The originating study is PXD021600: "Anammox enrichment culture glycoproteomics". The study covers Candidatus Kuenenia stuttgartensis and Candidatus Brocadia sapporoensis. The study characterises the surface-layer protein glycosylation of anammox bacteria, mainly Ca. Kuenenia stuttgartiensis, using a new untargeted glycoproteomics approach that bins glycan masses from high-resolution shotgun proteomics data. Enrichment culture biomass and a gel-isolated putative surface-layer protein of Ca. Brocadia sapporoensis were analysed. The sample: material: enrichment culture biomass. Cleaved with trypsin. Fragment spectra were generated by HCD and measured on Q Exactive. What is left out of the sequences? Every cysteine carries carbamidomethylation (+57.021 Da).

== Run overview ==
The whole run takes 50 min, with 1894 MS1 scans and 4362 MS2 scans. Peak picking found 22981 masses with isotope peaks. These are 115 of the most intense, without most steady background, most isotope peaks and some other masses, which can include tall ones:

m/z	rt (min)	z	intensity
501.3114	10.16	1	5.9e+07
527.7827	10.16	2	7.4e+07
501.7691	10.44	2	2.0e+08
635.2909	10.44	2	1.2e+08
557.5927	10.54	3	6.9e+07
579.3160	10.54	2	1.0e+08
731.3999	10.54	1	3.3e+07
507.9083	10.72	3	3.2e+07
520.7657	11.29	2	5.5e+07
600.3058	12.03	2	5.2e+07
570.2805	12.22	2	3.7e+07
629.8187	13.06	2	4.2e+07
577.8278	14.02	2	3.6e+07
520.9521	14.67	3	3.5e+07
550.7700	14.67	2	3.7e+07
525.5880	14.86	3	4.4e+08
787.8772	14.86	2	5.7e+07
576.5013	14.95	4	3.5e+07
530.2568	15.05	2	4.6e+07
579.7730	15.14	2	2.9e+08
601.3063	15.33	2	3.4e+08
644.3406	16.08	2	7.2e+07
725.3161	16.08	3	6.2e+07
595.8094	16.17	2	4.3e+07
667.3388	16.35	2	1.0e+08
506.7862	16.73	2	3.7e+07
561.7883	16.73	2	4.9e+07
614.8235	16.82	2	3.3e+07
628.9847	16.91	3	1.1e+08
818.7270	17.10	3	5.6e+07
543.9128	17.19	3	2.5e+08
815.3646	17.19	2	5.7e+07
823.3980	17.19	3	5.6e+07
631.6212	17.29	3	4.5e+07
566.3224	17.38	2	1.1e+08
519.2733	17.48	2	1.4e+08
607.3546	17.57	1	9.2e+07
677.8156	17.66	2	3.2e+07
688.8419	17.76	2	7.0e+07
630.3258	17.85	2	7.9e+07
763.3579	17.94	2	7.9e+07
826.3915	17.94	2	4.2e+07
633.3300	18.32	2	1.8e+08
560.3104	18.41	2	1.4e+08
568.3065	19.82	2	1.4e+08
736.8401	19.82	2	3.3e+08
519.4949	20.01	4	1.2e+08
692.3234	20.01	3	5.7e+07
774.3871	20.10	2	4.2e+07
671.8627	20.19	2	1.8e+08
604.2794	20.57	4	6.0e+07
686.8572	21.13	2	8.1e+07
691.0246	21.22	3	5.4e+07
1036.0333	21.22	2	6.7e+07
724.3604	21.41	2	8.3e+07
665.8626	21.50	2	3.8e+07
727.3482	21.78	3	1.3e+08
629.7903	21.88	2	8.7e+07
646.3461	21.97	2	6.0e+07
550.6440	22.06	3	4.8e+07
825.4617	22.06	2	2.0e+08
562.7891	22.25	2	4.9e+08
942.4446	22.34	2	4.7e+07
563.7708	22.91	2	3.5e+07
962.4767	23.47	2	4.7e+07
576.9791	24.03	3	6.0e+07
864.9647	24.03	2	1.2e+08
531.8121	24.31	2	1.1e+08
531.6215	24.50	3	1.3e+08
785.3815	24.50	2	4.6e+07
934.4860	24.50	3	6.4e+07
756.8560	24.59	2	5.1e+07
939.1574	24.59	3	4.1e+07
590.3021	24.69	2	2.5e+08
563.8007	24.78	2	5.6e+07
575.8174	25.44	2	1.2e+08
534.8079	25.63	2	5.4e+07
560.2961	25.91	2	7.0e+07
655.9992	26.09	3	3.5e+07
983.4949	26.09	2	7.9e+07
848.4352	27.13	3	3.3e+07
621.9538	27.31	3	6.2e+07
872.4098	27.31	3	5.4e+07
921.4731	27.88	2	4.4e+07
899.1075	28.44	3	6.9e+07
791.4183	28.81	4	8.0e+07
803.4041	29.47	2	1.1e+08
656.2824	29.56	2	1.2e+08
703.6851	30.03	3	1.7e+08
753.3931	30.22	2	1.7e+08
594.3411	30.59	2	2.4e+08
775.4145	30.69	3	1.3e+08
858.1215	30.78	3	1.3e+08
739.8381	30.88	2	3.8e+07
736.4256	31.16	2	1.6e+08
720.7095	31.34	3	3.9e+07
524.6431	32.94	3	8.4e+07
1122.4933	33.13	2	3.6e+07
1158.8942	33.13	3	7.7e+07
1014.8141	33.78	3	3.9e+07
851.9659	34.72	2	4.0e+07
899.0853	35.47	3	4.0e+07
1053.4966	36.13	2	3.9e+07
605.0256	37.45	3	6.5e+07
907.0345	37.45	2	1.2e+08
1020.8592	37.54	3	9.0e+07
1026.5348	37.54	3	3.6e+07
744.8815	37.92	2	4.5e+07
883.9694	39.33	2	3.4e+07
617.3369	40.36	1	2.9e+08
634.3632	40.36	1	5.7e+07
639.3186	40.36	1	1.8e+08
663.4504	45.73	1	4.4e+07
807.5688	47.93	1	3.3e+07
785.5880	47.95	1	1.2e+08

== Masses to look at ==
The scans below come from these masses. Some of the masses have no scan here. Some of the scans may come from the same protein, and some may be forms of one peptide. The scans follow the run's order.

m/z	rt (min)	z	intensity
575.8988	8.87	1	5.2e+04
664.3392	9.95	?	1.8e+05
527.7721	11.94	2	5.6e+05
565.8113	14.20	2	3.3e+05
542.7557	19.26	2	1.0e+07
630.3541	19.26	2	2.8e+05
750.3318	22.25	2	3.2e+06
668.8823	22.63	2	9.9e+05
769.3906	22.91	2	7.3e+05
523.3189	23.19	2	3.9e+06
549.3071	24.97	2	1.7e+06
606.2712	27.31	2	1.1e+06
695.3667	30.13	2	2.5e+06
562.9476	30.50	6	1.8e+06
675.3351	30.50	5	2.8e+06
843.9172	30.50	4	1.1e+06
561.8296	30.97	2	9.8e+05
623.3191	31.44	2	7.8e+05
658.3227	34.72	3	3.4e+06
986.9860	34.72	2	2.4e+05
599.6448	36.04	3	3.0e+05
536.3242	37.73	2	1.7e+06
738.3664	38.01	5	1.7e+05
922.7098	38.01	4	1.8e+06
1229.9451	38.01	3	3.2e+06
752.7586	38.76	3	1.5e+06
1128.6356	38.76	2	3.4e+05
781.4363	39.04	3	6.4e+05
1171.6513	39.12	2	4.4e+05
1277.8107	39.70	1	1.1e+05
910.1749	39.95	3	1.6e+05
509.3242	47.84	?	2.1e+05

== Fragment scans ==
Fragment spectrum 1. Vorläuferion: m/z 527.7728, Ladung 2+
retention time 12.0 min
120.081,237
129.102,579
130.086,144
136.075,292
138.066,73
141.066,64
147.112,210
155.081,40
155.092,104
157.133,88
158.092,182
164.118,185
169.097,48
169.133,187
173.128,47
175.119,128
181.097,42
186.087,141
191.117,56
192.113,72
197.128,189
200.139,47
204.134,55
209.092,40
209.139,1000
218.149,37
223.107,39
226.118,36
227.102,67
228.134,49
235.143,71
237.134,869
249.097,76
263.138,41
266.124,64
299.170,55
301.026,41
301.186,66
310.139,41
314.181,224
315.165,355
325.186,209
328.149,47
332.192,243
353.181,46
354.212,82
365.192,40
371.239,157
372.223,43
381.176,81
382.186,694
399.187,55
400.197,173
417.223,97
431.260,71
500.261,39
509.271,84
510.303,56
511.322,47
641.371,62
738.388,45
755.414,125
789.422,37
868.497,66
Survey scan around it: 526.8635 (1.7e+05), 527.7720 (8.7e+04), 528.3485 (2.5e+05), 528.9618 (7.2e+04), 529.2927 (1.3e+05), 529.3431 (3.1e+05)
Possible identities: unassigned

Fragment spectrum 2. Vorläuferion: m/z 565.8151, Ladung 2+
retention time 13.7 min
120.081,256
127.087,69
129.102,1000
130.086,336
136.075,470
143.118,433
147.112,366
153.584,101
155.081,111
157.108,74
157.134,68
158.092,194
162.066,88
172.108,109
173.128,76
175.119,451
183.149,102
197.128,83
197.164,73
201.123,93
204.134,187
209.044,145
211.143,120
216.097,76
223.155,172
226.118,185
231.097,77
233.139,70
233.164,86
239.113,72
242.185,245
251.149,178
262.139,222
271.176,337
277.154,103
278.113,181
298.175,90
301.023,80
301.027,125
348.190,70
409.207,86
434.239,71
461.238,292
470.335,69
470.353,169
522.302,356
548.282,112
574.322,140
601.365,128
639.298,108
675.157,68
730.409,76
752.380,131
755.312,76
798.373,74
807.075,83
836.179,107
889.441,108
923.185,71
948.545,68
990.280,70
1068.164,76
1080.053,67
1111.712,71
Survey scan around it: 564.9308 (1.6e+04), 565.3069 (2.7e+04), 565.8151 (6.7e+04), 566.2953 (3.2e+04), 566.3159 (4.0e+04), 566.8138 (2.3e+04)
Possible identities: {"KLHITEFDK": "99%"}
Peak labels:
imm F: 120.081
y1-H2O: 129.102
y1-NH3: 130.086
y1: 147.112
b2: 242.185
y2: 262.139
y3: 409.207
y5: 639.298
y6: 752.380
y7: 889.441

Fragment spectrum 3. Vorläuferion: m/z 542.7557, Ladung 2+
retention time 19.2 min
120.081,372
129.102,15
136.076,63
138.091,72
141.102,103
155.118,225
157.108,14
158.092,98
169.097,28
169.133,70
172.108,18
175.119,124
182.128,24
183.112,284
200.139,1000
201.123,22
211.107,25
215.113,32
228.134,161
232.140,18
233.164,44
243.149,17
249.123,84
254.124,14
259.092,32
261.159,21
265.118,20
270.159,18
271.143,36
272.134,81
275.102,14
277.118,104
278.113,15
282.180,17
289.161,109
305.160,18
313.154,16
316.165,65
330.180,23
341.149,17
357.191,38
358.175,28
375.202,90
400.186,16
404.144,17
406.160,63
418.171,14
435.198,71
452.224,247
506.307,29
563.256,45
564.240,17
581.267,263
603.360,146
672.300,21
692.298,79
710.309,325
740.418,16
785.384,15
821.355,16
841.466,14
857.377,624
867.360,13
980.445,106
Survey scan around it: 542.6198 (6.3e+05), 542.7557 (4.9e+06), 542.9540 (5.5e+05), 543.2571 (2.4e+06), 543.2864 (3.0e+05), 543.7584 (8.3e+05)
Possible identities: {"NLFEEYGGR": "99%"}
Peak labels:
imm F: 120.081
imm Y: 136.076
y1-H2O: 157.108
y1-NH3: 158.092
y1: 175.119
a2: 200.139
b2-NH3: 211.107
y2-NH3: 215.113
b2: 228.134
y2: 232.140
LF-CO internal: 233.164
FE-CO internal: 249.123
EE internal: 259.092
LF internal: 261.159
y3-NH3: 272.134
FE internal: 277.118
YGG internal: 278.113
y3: 289.161
b3-H2O: 357.191
b3-NH3: 358.175
b3: 375.202
FEE internal: 406.160
y4-NH3: 435.198
y4: 452.224
y5-H2O: 563.256
y5-NH3: 564.240
y5: 581.267
y6-H2O: 692.298
y6: 710.309
y7: 857.377

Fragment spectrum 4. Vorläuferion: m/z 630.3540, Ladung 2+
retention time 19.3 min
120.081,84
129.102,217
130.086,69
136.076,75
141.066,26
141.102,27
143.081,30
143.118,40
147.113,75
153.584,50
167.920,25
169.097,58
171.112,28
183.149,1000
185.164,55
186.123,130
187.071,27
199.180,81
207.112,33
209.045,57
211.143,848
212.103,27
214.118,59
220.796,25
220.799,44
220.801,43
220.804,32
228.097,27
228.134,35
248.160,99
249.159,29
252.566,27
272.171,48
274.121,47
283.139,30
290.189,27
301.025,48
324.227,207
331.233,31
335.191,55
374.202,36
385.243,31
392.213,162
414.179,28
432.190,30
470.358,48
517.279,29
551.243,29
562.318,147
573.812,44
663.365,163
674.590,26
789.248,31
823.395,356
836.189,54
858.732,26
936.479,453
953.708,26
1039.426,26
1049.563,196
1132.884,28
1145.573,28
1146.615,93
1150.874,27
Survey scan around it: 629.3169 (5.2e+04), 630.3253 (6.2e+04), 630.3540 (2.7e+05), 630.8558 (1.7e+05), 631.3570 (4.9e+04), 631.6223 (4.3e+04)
Possible identities: {"IPIICTGLGSTK": "99%"}
Peak labels:
y1-H2O: 129.102
y1-NH3: 130.086
GL-CO internal: 143.118
y1: 147.113
GL internal: 171.112
a2: 183.149
b2: 211.143
GLG internal: 228.134
y2: 248.160
IC internal: 274.121
b3: 324.227
y3: 335.191
y4-H2O: 374.202
y4: 392.213
ICTG internal: 432.190
y6: 562.318
y11 2+: 573.812
y7: 663.365
y8: 823.395
y9: 936.479
y10: 1049.563
y11: 1146.615

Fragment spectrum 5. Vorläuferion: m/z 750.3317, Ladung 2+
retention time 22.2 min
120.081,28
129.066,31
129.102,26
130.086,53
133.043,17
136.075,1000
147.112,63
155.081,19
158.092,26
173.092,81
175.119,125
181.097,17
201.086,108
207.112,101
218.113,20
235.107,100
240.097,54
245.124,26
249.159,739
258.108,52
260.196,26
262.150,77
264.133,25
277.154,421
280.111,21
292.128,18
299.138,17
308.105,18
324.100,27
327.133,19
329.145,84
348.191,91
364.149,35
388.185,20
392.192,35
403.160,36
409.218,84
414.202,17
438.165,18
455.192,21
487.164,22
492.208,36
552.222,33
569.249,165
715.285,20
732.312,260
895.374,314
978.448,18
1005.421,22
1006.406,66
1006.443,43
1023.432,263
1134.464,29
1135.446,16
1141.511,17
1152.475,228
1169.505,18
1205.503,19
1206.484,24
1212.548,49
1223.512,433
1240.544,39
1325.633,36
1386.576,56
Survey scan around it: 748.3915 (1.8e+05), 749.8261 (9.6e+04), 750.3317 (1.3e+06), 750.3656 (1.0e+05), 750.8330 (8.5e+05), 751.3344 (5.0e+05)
Possible identities: {"LYAEQYYCFSR": "99%"}
Peak labels:
imm F: 120.081
imm C(cam): 133.043
imm Y: 136.075
y1-NH3: 158.092
AE-CO internal: 173.092
y1: 175.119
AE internal: 201.086
YA-CO internal: 207.112
YA internal: 235.107
EQ-H2O internal: 240.097
y2-NH3: 245.124
a2: 249.159
EQ internal: 258.108
y2: 262.150
QY-CO internal: 264.133
b2: 277.154
CF-CO internal: 280.111
QY internal: 292.128
YY-CO internal: 299.138
CF internal: 308.105
YC internal: 324.100
YY internal: 327.133
AEQ internal: 329.145
b3: 348.191
YAE internal: 364.149
y3-NH3: 392.192
y3: 409.218
QYY internal: 455.192
YYC internal: 487.164
YAEQ internal: 492.208
y4-NH3: 552.222
y4: 569.249
y5-NH3: 715.285
y5: 732.312
y6: 895.374
y7-H2O: 1005.421
y7-NH3: 1006.406
y7: 1023.432
y8-H2O: 1134.464
y8-NH3: 1135.446
y8: 1152.475
y9-H2O: 1205.503
y9-NH3: 1206.484
y9: 1223.512
y10: 1386.576

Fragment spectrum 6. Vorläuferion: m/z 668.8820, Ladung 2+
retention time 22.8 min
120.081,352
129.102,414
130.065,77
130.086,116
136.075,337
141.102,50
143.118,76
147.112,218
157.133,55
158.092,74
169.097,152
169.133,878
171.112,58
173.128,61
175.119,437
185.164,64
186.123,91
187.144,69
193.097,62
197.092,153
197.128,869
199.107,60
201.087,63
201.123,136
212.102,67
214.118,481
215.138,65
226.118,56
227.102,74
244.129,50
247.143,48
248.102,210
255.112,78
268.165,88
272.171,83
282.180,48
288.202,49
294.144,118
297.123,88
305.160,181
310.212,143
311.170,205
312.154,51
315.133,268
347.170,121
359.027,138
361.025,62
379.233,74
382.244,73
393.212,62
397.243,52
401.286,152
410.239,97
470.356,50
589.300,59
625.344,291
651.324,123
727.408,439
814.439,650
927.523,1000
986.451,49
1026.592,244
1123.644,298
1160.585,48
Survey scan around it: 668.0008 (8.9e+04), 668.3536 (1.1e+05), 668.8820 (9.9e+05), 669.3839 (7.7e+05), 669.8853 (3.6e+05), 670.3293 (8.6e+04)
Possible identities: {"VNPVISPNDILR": "99%"}
Peak labels:
y1-NH3: 158.092
y1: 175.119
a2: 186.123
b2-NH3: 197.092
b2: 214.118
y2: 288.202
b3-NH3: 294.144
PVI internal: 310.212
b3: 311.170
a4: 382.244
b4-NH3: 393.212
PVIS internal: 397.243
y3: 401.286
b4: 410.239
y6: 727.408
y7: 814.439
y8: 927.523
y9: 1026.592
y10: 1123.644

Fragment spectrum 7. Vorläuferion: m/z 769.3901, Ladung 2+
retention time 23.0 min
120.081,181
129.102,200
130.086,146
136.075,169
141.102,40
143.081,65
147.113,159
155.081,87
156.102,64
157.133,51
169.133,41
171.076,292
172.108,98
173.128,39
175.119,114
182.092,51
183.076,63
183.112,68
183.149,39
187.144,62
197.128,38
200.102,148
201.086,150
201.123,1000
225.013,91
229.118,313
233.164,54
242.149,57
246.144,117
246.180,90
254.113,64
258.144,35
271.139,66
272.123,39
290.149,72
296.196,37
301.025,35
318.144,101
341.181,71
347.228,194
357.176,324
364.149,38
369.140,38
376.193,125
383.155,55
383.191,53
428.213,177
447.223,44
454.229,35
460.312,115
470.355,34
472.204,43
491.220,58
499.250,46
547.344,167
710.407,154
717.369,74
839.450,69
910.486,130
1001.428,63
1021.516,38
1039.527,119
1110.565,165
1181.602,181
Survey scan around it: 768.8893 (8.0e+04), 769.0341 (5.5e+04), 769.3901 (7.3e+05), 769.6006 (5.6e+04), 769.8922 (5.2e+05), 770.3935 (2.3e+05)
Possible identities: {"DIQAAEAEYSLTVK": "99%"}
Peak labels:
y1-H2O: 129.102
y1-NH3: 130.086
imm Y: 136.075
AA internal: 143.081
y1: 147.113
QA-CO internal: 172.108
AE-H2O internal: 183.076
QA internal: 200.102
AE internal: 201.086
a2: 201.123
b2: 229.118
IQ internal: 242.149
y2: 246.180
AAE-H2O internal: 254.113
QAA internal: 271.139
AAE internal: 272.123
y3: 347.228
b3: 357.176
AEY internal: 364.149
b4: 428.213
y4: 460.312
b5: 499.250
y5: 547.344
y6: 710.407
y7: 839.450
y8: 910.486
y9-H2O: 1021.516
y9: 1039.527
y10: 1110.565
y11: 1181.602

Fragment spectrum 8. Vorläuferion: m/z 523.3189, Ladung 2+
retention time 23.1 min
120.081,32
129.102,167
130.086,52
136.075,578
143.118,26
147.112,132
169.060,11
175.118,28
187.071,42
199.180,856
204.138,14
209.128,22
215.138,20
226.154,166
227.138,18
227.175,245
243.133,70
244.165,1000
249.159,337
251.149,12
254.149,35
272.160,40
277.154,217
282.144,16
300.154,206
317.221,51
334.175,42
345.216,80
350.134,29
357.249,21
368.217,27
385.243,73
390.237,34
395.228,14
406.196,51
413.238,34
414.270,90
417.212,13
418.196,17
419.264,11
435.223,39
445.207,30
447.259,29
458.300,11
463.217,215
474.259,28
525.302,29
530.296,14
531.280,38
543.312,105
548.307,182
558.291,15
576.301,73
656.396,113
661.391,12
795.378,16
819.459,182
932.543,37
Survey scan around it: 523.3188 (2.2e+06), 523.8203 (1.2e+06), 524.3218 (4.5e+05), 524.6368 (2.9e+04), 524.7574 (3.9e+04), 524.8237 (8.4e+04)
Possible identities: {"LLYLEGIPK": "99%"}
Peak labels:
y1-H2O: 129.102
y1-NH3: 130.086
imm Y: 136.075
y1: 147.112
EG-H2O internal: 169.060
EG internal: 187.071
a2: 199.180
LE-CO internal: 215.138
y2-H2O: 226.154
y2-NH3: 227.138
b2: 227.175
LE internal: 243.133
y2: 244.165
LY-CO internal: 249.159
y5 2+: 272.160
LY internal: 277.154
LEG-H2O internal: 282.144
LEG internal: 300.154
y3: 357.249
b3: 390.237
YLE internal: 406.196
LEGI internal: 413.238
y4: 414.270
YLEG internal: 463.217
y5-H2O: 525.302
y5: 543.312
y6: 656.396
y7: 819.459
y8: 932.543

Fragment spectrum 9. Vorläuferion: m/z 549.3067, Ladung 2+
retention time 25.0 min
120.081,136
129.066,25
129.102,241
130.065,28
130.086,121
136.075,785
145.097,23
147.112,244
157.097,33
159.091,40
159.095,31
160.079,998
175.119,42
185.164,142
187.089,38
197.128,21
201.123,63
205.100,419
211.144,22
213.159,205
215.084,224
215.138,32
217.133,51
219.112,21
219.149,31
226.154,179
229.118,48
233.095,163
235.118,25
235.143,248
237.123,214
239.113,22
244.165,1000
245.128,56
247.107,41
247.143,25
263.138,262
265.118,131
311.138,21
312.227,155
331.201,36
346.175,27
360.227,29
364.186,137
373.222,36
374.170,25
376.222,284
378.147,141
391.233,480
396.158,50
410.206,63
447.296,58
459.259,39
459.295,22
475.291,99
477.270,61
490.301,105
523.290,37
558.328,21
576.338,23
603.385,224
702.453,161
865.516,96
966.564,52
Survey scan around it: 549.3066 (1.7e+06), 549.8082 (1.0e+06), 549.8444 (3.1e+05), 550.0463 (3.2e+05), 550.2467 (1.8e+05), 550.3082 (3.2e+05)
Possible identities: {"MTYVLVFPK": "99%"}
Peak labels:
imm F: 120.081
y1-H2O: 129.102
y1-NH3: 130.086
imm Y: 136.075
y1: 147.112
VL-CO internal: 185.164
a2: 205.100
VL internal: 213.159
b2-H2O: 215.084
FP-CO internal: 217.133
VF-CO internal: 219.149
y2-H2O: 226.154
b2: 233.095
YV-CO internal: 235.143
TY-CO internal: 237.123
y2: 244.165
FP internal: 245.128
TY-H2O internal: 247.107
VF internal: 247.143
YV internal: 263.138
TY internal: 265.118
VLV internal: 312.227
TYV-H2O internal: 346.175
LVF internal: 360.227
TYV internal: 364.186
y3-H2O: 373.222
YVL internal: 376.222
b3-H2O: 378.147
y3: 391.233
b3: 396.158
VLVF internal: 459.295
YVLV internal: 475.291
TYVL internal: 477.270
y4: 490.301
y5: 603.385
y6: 702.453
y7: 865.516
y8: 966.564

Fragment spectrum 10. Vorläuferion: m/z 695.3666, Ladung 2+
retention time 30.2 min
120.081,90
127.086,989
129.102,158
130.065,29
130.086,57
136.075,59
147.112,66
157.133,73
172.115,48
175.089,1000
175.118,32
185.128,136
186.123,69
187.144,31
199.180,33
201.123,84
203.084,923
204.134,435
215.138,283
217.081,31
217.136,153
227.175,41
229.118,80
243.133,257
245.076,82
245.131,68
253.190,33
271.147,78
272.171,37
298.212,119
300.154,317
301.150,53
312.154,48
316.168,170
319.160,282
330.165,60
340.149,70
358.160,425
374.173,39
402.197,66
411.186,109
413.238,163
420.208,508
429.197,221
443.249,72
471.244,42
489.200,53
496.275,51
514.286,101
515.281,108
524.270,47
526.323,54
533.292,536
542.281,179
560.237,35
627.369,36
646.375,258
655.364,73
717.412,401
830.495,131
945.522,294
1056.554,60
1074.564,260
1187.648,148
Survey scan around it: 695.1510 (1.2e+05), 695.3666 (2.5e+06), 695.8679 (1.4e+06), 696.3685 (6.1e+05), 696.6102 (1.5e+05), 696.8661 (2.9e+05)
Possible identities: unidentified

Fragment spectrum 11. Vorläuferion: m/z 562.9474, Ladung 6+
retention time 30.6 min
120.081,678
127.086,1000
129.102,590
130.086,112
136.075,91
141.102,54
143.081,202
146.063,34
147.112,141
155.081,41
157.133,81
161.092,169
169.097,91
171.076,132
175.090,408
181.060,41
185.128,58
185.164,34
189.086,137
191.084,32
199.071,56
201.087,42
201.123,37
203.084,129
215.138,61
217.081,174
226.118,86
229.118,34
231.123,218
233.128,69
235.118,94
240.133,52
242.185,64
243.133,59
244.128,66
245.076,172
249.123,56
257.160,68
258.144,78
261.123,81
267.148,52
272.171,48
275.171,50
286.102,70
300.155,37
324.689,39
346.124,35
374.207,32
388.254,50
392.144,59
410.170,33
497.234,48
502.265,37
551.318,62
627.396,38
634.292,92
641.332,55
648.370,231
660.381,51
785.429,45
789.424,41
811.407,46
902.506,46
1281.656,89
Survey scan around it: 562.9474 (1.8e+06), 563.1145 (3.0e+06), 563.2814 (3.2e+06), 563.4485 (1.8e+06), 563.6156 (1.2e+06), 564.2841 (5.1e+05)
Possible identities: {"AMSTDEFFDKLEAEVLKHPAVNDHPYLQK": "90%"}
Peak labels:
imm F: 120.081
y1-H2O: 129.102
y1-NH3: 130.086
imm Y: 136.075
y1: 147.112
a2: 175.090
b2: 203.084
y2-H2O: 257.160
y2-NH3: 258.144
y2: 275.171
AEV internal: 300.155
y5 2+: 324.689
TDE internal: 346.124
PYL internal: 374.207
y3: 388.254
DEF internal: 392.144
FFD internal: 410.170
PAVND internal: 497.234
PYLQ internal: 502.265
y4: 551.318
PAVNDH internal: 634.292
y11 2+: 641.332
y5: 648.370
y6: 785.429
y11: 1281.656

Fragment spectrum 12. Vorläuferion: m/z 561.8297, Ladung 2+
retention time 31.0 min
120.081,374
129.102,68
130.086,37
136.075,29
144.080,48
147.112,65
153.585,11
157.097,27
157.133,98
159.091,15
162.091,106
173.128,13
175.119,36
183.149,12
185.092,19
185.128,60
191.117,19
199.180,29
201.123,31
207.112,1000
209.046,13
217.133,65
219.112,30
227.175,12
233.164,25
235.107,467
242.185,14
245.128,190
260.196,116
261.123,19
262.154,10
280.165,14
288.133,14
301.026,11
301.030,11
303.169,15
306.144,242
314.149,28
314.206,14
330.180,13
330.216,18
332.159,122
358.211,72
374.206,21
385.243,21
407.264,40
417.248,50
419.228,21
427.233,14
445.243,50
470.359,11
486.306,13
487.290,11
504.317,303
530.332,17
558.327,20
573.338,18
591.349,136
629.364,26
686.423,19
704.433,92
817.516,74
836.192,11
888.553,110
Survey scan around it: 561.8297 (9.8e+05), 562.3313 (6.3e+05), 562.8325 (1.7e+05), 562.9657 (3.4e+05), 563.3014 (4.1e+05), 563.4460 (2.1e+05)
Possible identities: {"SFALLSPFIK": "99%"}
Peak labels:
imm F: 120.081
y1-H2O: 129.102
y1-NH3: 130.086
y1: 147.112
SP-CO internal: 157.097
AL-CO internal: 157.133
LS-CO internal: 173.128
SP internal: 185.092
AL internal: 185.128
FA-CO internal: 191.117
LL-CO internal: 199.180
LS internal: 201.123
a2: 207.112
PF-CO internal: 217.133
FA internal: 219.112
LL internal: 227.175
b2: 235.107
y2-H2O: 242.185
PF internal: 245.128
y2: 260.196
b3-H2O: 288.133
b3: 306.144
SPF-H2O internal: 314.149
LLS internal: 314.206
SPF internal: 332.159
PFI internal: 358.211
ALLS internal: 385.243
y3: 407.264
b4: 419.228
LSPF internal: 445.243
y4-H2O: 486.306
y4-NH3: 487.290
y4: 504.317
y5-H2O: 573.338
y5: 591.349
y6-H2O: 686.423
y6: 704.433
y7: 817.516
y8: 888.553

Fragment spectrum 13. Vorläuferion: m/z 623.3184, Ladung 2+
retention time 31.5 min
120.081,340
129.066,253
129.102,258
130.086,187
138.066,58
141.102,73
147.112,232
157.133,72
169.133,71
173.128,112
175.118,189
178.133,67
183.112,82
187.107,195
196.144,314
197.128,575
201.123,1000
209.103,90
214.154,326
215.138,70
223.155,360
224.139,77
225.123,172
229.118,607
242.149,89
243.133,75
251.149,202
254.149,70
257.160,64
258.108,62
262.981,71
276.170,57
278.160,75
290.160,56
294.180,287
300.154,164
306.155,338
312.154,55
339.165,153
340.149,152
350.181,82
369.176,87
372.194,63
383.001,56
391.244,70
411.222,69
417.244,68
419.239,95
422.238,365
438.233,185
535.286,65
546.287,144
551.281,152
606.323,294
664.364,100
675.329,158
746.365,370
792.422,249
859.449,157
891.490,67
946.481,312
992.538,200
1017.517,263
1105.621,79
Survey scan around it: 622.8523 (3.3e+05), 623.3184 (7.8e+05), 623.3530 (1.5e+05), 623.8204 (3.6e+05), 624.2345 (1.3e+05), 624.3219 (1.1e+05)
Possible identities: {"DLASLAEELER": "99%"}
Peak labels:
y1: 175.118
a2: 201.123
b2: 229.118
b3: 300.154
b4-H2O: 369.176
y3: 417.244
y4: 546.287
y5: 675.329
y6: 746.365
y7: 859.449
y8: 946.481
y9: 1017.517

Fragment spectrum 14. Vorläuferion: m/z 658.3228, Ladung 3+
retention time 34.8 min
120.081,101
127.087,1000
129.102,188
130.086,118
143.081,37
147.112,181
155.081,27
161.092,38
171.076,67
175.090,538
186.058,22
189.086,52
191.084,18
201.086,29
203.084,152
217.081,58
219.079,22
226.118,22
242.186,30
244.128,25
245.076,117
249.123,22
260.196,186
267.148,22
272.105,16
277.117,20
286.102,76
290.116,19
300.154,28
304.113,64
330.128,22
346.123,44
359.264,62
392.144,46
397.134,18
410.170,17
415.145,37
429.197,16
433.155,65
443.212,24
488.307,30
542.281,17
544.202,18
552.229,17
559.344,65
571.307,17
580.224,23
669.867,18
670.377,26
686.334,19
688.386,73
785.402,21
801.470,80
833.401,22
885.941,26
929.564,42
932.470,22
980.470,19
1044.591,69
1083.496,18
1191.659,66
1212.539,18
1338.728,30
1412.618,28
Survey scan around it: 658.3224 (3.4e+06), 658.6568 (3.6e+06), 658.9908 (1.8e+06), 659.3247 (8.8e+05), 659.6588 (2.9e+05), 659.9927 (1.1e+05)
Possible identities: {"AMSTDEFFDKLEAEVLK": "99%"}
Peak labels:
imm F: 120.081
y1-H2O: 129.102
y1-NH3: 130.086
y1: 147.112
ST-CO internal: 161.092
ST-H2O internal: 171.076
a2: 175.090
ST internal: 189.086
MS-CO internal: 191.084
EA internal: 201.086
b2: 203.084
TD internal: 217.081
MS internal: 219.079
y2-H2O: 242.186
DK internal: 244.128
DE internal: 245.076
EF-CO internal: 249.123
y2: 260.196
b3-H2O: 272.105
EF internal: 277.117
STD-H2O internal: 286.102
b3: 290.116
AEV internal: 300.154
STD internal: 304.113
EAE internal: 330.128
TDE internal: 346.123
y3: 359.264
DEF internal: 392.144
FFD internal: 410.170
EAEV internal: 429.197
STDE internal: 433.155
LEAE internal: 443.212
y4: 488.307
y5: 559.344
y11 2+: 669.867
y6-H2O: 670.377
y6: 688.386
y7: 801.470
y15 2+: 885.941
y8: 929.564
y9: 1044.591
y10: 1191.659
y11: 1338.728

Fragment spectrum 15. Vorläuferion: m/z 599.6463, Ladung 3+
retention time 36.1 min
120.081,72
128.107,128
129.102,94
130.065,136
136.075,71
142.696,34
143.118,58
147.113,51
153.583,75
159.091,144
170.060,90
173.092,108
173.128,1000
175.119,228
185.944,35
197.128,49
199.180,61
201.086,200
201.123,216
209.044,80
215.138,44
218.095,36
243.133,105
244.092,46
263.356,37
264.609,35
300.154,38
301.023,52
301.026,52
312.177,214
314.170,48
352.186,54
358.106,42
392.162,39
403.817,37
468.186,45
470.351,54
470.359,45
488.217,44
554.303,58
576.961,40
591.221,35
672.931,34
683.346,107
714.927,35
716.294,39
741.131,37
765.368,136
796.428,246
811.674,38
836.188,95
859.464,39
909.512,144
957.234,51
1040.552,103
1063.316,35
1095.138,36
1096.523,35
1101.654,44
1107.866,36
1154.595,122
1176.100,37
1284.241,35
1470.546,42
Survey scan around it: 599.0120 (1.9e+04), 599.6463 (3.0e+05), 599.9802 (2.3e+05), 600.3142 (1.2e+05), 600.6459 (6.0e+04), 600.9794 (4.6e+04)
Possible identities: {"SIAELENMILELEHR": "99%"}
Peak labels:
AE-CO internal: 173.092
a2: 173.128
y1: 175.119
AE internal: 201.086
b2: 201.123
EL-CO internal: 215.138
EL internal: 243.133
EN internal: 244.092
y2: 312.177
IAE internal: 314.170
LENM internal: 488.217
y4: 554.303
y5: 683.346
y6: 796.428
y7: 909.512
y8: 1040.552
y9: 1154.595

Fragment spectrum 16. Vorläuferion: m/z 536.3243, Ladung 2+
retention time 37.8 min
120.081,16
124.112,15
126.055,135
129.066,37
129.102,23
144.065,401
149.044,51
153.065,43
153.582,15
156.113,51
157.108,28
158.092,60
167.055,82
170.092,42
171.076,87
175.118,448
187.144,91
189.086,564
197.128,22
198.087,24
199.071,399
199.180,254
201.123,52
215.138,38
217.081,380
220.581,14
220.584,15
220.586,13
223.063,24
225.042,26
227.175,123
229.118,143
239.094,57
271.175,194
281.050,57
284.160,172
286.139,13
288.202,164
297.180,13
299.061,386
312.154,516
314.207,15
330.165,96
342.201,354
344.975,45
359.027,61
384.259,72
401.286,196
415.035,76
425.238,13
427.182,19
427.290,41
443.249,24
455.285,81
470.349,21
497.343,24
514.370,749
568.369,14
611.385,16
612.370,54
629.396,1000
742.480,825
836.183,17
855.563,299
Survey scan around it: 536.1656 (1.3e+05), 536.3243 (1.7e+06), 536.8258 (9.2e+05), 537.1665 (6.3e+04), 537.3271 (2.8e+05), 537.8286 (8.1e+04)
Possible identities: {"DTLLDLILR": "99%"}
Peak labels:
y1-H2O: 157.108
y1-NH3: 158.092
y1: 175.118
TL-CO internal: 187.144
a2: 189.086
TL-H2O internal: 197.128
b2-H2O: 199.071
LL-CO internal: 199.180
LD-CO internal: 201.123
TL internal: 215.138
b2: 217.081
LL internal: 227.175
LD internal: 229.118
y2-NH3: 271.175
y2: 288.202
b3-H2O: 312.154
b3: 330.165
LLD internal: 342.201
y3-NH3: 384.259
y3: 401.286
b4-H2O: 425.238
b4: 443.249
LLDL internal: 455.285
y4-NH3: 497.343
y4: 514.370
y5-H2O: 611.385
y5-NH3: 612.370
y5: 629.396
y6: 742.480
y7: 855.563

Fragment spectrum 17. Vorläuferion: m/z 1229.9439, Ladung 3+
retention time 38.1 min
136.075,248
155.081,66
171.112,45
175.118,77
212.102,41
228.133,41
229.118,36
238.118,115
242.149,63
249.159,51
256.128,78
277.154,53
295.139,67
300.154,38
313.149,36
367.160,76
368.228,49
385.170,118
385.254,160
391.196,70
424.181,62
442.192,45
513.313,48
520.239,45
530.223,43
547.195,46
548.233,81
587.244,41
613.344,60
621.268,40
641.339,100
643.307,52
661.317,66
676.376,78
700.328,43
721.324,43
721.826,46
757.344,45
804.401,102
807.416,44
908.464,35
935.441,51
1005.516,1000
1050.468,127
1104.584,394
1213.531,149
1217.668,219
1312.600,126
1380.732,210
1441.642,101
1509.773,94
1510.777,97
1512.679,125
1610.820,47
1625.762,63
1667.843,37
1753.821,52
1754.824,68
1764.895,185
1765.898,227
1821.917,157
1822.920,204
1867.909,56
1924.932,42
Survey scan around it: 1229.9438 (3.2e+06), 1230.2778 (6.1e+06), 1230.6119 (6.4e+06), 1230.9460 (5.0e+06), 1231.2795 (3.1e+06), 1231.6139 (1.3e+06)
Possible identities: {"YLNIHYMDYVEALGALGPGTEYIVPTMYQPIR": "99%"}
Peak labels:
imm Y: 136.075
GP internal: 155.081
LG internal: 171.112
y1: 175.118
GPG internal: 212.102
LN internal: 228.133
VE internal: 229.118
PGT-H2O internal: 238.118
ALG internal: 242.149
a2: 249.159
PGT internal: 256.128
b2: 277.154
VEA internal: 300.154
GPGT internal: 313.149
y3-NH3: 368.228
PGTE internal: 385.170
y3: 385.254
b3: 391.196
y4: 513.313
HYMD internal: 547.195
PGTEY internal: 548.233
a5: 613.344
PTMYQ internal: 621.268
b5: 641.339
PGTEYI internal: 661.317
y5: 676.376
b11 2+: 721.324
b11 2+ 13C: 721.826
b6: 804.401
y6: 807.416
y7: 908.464
b7: 935.441
y8: 1005.516
b8: 1050.468
y9: 1104.584
b9: 1213.531
y10: 1217.668
b10: 1312.600
y11: 1380.732
b11: 1441.642
y12: 1509.773
y12 13C: 1510.777
b12: 1512.679
y13: 1610.820
b13: 1625.762
y14: 1667.843
b15: 1753.821
b15 13C: 1754.824
y15: 1764.895
y15 13C: 1765.898
y16: 1821.917
y16 13C: 1822.920

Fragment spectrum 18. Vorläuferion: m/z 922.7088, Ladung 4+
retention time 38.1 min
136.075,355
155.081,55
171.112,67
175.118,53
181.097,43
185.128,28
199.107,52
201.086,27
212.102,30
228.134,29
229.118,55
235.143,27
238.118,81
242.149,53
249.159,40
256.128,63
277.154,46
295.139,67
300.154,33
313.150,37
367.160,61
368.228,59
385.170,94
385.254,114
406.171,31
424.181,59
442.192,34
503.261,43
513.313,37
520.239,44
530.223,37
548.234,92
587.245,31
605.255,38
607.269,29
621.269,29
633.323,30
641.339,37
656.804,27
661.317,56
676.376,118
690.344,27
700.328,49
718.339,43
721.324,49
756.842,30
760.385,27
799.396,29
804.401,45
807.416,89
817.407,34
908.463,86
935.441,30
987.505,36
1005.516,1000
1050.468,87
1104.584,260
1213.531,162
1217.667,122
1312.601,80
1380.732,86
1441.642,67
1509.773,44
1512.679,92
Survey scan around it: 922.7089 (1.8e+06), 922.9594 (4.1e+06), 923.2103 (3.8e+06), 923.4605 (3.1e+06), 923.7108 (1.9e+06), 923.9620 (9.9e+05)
Same neutral mass as scan 17, at another charge and at about the same time. Recurring here: scan 17's y5, y6, y7, y8, y9, y10, y11 and y12.
Possible identities: {"YLNIHYMDYVEALGALGPGTEYIVPTMYQPIR": "99%"}
Peak labels:
imm Y: 136.075
GP internal: 155.081
LG internal: 171.112
y1: 175.118
PT-H2O internal: 181.097
AL internal: 185.128
PT internal: 199.107
EA internal: 201.086
GPG internal: 212.102
LN internal: 228.134
VE internal: 229.118
PGT-H2O internal: 238.118
ALG internal: 242.149
a2: 249.159
PGT internal: 256.128
b2: 277.154
VEA internal: 300.154
GPGT internal: 313.150
y3-NH3: 368.228
PGTE internal: 385.170
y3: 385.254
y8 2+: 503.261
y4: 513.313
PGTEY internal: 548.234
b9 2+: 607.269
PTMYQ internal: 621.269
b5: 641.339
b10 2+: 656.804
PGTEYI internal: 661.317
y5: 676.376
b11 2+: 721.324
b12 2+: 756.842
b6: 804.401
y6: 807.416
y7: 908.463
b7: 935.441
y8-H2O: 987.505
y8: 1005.516
b8: 1050.468
y9: 1104.584
b9: 1213.531
y10: 1217.667
b10: 1312.601
y11: 1380.732
b11: 1441.642
y12: 1509.773
b12: 1512.679

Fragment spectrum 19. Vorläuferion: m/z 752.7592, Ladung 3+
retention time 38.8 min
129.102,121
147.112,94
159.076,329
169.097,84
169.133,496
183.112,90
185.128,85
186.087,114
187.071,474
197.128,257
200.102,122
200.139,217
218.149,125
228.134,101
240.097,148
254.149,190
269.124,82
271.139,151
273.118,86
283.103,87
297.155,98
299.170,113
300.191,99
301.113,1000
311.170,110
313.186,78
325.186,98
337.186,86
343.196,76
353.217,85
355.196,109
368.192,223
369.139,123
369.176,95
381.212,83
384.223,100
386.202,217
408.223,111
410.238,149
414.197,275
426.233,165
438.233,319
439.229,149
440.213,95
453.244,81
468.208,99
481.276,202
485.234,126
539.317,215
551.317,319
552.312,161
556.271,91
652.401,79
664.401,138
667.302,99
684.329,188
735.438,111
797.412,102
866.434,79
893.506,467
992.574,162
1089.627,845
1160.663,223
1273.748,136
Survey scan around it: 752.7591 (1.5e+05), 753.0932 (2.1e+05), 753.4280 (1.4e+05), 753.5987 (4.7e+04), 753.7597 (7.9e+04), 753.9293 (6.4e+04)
Possible identities: {"DANIAAGAISVLAPVGTAILGYAK": "99%"}
Peak labels:
y1-H2O: 129.102
y1: 147.112
a2: 159.076
AP internal: 169.097
PV-CO internal: 169.133
IA internal: 185.128
AN internal: 186.087
b2: 187.071
PV internal: 197.128
AAG internal: 200.102
y2-H2O: 200.139
y2: 218.149
NI internal: 228.134
PVG internal: 254.149
AAGA internal: 271.139
a3: 273.118
b3-H2O: 283.103
ANI internal: 299.170
ISV internal: 300.191
b3: 301.113
IAAG internal: 313.186
APVG internal: 325.186
GTAI internal: 343.196
PVGT internal: 355.196
y3: 381.212
a4: 386.202
b4: 414.197
PVGTA internal: 426.233
y4: 438.233
b5-NH3: 468.208
b5: 485.234
PVGTAI internal: 539.317
y5: 551.317
b6: 556.271
y6: 664.401
b8-NH3: 667.302
b8: 684.329
y7: 735.438
b9: 797.412
b10-H2O: 866.434
y9: 893.506
y10: 992.574
y11: 1089.627
y12: 1160.663
y13: 1273.748

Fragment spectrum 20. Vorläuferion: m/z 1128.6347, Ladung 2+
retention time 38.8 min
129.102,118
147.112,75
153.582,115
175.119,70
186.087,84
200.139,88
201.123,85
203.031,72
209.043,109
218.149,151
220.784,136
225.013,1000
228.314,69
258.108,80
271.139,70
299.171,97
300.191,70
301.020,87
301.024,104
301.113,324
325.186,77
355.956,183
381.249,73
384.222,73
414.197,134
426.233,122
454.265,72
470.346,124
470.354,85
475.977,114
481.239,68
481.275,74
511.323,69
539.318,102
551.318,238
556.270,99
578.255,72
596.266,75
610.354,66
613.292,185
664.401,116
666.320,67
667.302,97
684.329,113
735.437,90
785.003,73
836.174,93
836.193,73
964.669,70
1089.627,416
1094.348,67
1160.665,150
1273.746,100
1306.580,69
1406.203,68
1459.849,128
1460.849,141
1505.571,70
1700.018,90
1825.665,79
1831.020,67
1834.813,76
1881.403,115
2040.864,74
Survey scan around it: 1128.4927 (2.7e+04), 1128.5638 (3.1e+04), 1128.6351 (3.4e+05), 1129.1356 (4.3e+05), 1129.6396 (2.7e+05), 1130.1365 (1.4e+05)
Same neutral mass as scan 19, in a different charge state and at about the same time. The peaks in common include that scan's y1, y2, y5, y6, y7, y11, y12 and y13.
Possible identities: {"DANIAAGAISVLAPVGTAILGYAK": "99%"}
Peak labels:
y1-H2O: 129.102
y1: 147.112
y2-H2O: 200.139
y2-NH3: 201.123
y2: 218.149
AAGA internal: 271.139
ANI internal: 299.171
ISV internal: 300.191
b3: 301.113
APVG internal: 325.186
VLAP internal: 381.249
b4: 414.197
PVGTA internal: 426.233
PVGTAI internal: 539.318
y5: 551.318
b6: 556.270
b7-NH3: 596.266
b7: 613.292
y6: 664.401
b8-H2O: 666.320
b8-NH3: 667.302
b8: 684.329
y7: 735.437
y11: 1089.627
y12: 1160.665
y13: 1273.746
y15: 1459.849
y15 13C: 1460.849

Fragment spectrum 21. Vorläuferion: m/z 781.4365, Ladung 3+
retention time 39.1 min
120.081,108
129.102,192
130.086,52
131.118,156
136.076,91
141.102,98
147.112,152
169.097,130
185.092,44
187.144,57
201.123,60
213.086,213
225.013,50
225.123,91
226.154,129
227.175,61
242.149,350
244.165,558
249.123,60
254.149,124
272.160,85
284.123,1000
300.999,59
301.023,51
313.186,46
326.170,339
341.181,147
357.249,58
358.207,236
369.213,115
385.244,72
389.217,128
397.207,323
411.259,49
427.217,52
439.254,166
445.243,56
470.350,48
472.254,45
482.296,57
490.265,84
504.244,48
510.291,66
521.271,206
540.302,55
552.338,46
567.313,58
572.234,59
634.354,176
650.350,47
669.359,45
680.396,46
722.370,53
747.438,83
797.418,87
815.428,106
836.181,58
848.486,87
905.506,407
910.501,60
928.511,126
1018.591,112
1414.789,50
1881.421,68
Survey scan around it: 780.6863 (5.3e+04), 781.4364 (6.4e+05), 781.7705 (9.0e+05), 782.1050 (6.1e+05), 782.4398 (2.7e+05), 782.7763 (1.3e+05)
Possible identities: {"IQFTPDLLPADLLGTLIYNPK": "99%"}
Peak labels:
imm F: 120.081
y1-H2O: 129.102
y1-NH3: 130.086
imm Y: 136.076
PA-CO internal: 141.102
y1: 147.112
PA internal: 169.097
PD-CO internal: 185.092
PD internal: 213.086
b2-NH3: 225.123
y2-H2O: 226.154
LL internal: 227.175
b2: 242.149
y2: 244.165
FT internal: 249.123
LGT-H2O internal: 254.149
LGT internal: 272.160
PAD internal: 284.123
PDL internal: 326.170
y3-NH3: 341.181
y3: 358.207
LLGT internal: 385.244
b3: 389.217
LPAD internal: 397.207
TPDL internal: 427.217
PDLL internal: 439.254
b4-H2O: 472.254
b4: 490.265
y4-NH3: 504.244
PADLL internal: 510.291
y4: 521.271
PADLLG internal: 567.313
y5: 634.354
y6: 747.438
b7-H2O: 797.418
b7: 815.428
y7: 848.486
y8: 905.506
b8-H2O: 910.501
b8: 928.511
y9: 1018.591
y13: 1414.789

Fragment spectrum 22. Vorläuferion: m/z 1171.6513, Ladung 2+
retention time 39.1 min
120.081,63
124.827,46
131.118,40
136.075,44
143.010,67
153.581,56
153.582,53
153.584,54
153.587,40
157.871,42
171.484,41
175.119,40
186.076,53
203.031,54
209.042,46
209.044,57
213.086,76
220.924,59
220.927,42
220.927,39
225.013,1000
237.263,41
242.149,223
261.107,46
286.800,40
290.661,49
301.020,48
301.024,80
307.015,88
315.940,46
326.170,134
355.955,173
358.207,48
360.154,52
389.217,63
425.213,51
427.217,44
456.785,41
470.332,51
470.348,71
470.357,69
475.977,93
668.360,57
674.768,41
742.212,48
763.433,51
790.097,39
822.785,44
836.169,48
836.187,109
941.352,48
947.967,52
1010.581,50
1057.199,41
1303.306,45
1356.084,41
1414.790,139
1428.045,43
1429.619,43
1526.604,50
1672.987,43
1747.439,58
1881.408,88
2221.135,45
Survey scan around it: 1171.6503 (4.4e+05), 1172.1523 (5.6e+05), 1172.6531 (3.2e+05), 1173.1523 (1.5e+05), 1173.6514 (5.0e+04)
The same neutral mass as scan 21, at another charge and at about the same time. Recurring here: that scan's b2, b3, y3 and y13.
Possible identities: {"IQFTPDLLPADLLGTLIYNPK": "60%"}
Peak labels:
imm F: 120.081
imm Y: 136.075
b2: 242.149
y3: 358.207
b3: 389.217
y13: 1414.790

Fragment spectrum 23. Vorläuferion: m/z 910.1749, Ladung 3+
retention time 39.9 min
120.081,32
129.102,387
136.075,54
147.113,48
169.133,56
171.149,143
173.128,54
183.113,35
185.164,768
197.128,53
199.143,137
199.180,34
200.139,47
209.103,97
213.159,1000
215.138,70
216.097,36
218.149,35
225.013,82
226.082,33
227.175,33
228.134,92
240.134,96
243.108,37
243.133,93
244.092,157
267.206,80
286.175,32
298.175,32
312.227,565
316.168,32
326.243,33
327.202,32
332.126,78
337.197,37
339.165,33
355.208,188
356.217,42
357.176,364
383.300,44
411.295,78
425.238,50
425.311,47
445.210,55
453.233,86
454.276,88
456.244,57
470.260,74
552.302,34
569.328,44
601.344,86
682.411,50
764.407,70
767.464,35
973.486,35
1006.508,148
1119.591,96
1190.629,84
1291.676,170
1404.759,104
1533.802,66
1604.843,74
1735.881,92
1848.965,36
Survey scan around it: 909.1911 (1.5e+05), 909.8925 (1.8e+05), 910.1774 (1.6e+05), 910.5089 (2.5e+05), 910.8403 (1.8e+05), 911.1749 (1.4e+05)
Possible identities: {"VIVVLNELLMAEITAINQYFVHAK": "99%"}
Peak labels:
imm F: 120.081
y1-H2O: 129.102
imm Y: 136.075
y1: 147.113
VV-CO internal: 171.149
a2: 185.164
IT-H2O internal: 197.128
VV internal: 199.143
LL-CO internal: 199.180
y2-H2O: 200.139
HA internal: 209.103
b2: 213.159
IT internal: 215.138
NE-CO internal: 216.097
y2: 218.149
NE-H2O internal: 226.082
LL internal: 227.175
LN internal: 228.134
NQ internal: 243.108
EL internal: 243.133
NE internal: 244.092
ITA internal: 286.175
b3: 312.227
LMA internal: 316.168
VLN internal: 327.202
MAE internal: 332.126
y3-H2O: 337.197
LNE-H2O internal: 339.165
y3: 355.208
ELL internal: 356.217
LNE internal: 357.176
a4: 383.300
b4: 411.295
IVVL internal: 425.311
LMAE internal: 445.210
y4: 454.276
VLNE internal: 456.244
LNEL internal: 470.260
y5: 601.344
y6: 764.407
b7: 767.464
y8: 1006.508
y9: 1119.591
y10: 1190.629
y11: 1291.676
y12: 1404.759
y13: 1533.802
y14: 1604.843
y15: 1735.881
y16: 1848.965

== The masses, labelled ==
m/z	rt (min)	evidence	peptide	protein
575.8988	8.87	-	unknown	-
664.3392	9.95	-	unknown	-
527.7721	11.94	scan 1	unknown	-
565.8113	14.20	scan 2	KLHITEFDK	rnk
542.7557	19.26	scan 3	NLFEEYGGR	pqqC
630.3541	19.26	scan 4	IPIICTGLGSTK	Glutamate synthase (NADPH) large chain (Q1PYI0)
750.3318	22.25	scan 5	LYAEQYYCFSR	pqqC
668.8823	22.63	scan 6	VNPVISPNDILR	MoxR-like ATPase in aerotolerance operon (Q1Q2G9)
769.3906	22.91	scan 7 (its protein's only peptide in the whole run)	DIQAAEAEYSLTVK	rpsT (rests on one peptide)
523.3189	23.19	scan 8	LLYLEGIPK	bfr
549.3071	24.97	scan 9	MTYVLVFPK	rnk
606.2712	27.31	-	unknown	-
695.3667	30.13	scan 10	unknown	-
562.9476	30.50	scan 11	AMSTDEFFDKLEAEVLKHPAVNDHPYLQK	pqqC
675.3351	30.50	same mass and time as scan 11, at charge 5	AMSTDEFFDKLEAEVLKHPAVNDHPYLQK	pqqC
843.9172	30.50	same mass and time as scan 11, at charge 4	AMSTDEFFDKLEAEVLKHPAVNDHPYLQK	pqqC
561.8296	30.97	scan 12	SFALLSPFIK	Glutamate synthase (NADPH) large chain (Q1PYI0)
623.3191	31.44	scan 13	DLASLAEELER	rnk
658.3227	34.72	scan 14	AMSTDEFFDKLEAEVLK	pqqC
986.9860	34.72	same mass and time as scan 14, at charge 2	AMSTDEFFDKLEAEVLK	pqqC
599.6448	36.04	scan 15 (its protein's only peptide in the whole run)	SIAELENMILELEHR	accA (rests on one peptide)
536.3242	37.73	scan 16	DTLLDLILR	RidA family protein (Q1PYJ8)
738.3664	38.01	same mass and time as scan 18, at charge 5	YLNIHYMDYVEALGALGPGTEYIVPTMYQPIR	pqqC
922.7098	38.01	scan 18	YLNIHYMDYVEALGALGPGTEYIVPTMYQPIR	pqqC
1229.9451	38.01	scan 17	YLNIHYMDYVEALGALGPGTEYIVPTMYQPIR	pqqC
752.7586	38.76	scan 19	DANIAAGAISVLAPVGTAILGYAK	rnk
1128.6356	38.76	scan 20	DANIAAGAISVLAPVGTAILGYAK	rnk
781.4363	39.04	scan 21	IQFTPDLLPADLLGTLIYNPK	MoxR-like ATPase in aerotolerance operon (Q1Q2G9)
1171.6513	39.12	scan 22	IQFTPDLLPADLLGTLIYNPK (uncertain)	MoxR-like ATPase in aerotolerance operon (Q1Q2G9), if the peptide is right
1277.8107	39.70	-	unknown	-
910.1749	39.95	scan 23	VIVVLNELLMAEITAINQYFVHAK	bfr
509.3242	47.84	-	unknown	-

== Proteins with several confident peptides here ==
- Scans 2, 9, 13, 19 and 20: 4 peptides of Regulator of nucleoside diphosphate kinase (rnk, Q1PZ96, Kuenenia stuttgartiensis). These scans cover residues 6-14, 34-44 and 75-107 of its 139 residues.
- Scans 3, 5, 11, 14, 17 and 18: 5 peptides of Putative PQQ biosynthesis protein C (pqqC, Q1PYI1, Kuenenia stuttgartiensis). These scans cover residues 2-30, 42-52, 77-85 and 134-165 of its 236 residues.
- Scans 4 and 12: 2 peptides of Glutamate synthase (NADPH) large chain (KsCSTR_11170, Q1PYI0, Kuenenia stuttgartiensis). These scans cover residues 113-124 and 393-402 of its 525 residues.
- Scans 6 and 21: 2 peptides of MoxR-like ATPase in aerotolerance operon (KsCSTR_19160, Q1Q2G9, Kuenenia stuttgartiensis). These scans cover residues 78-98 and 207-218 of its 329 residues. Scan 22 may belong here too.
- Scans 8 and 23: 2 peptides of Bacterioferritin (bfr, Q1Q5F8, Kuenenia stuttgartiensis). These scans cover residues 7-30 and 62-70 of its 158 residues.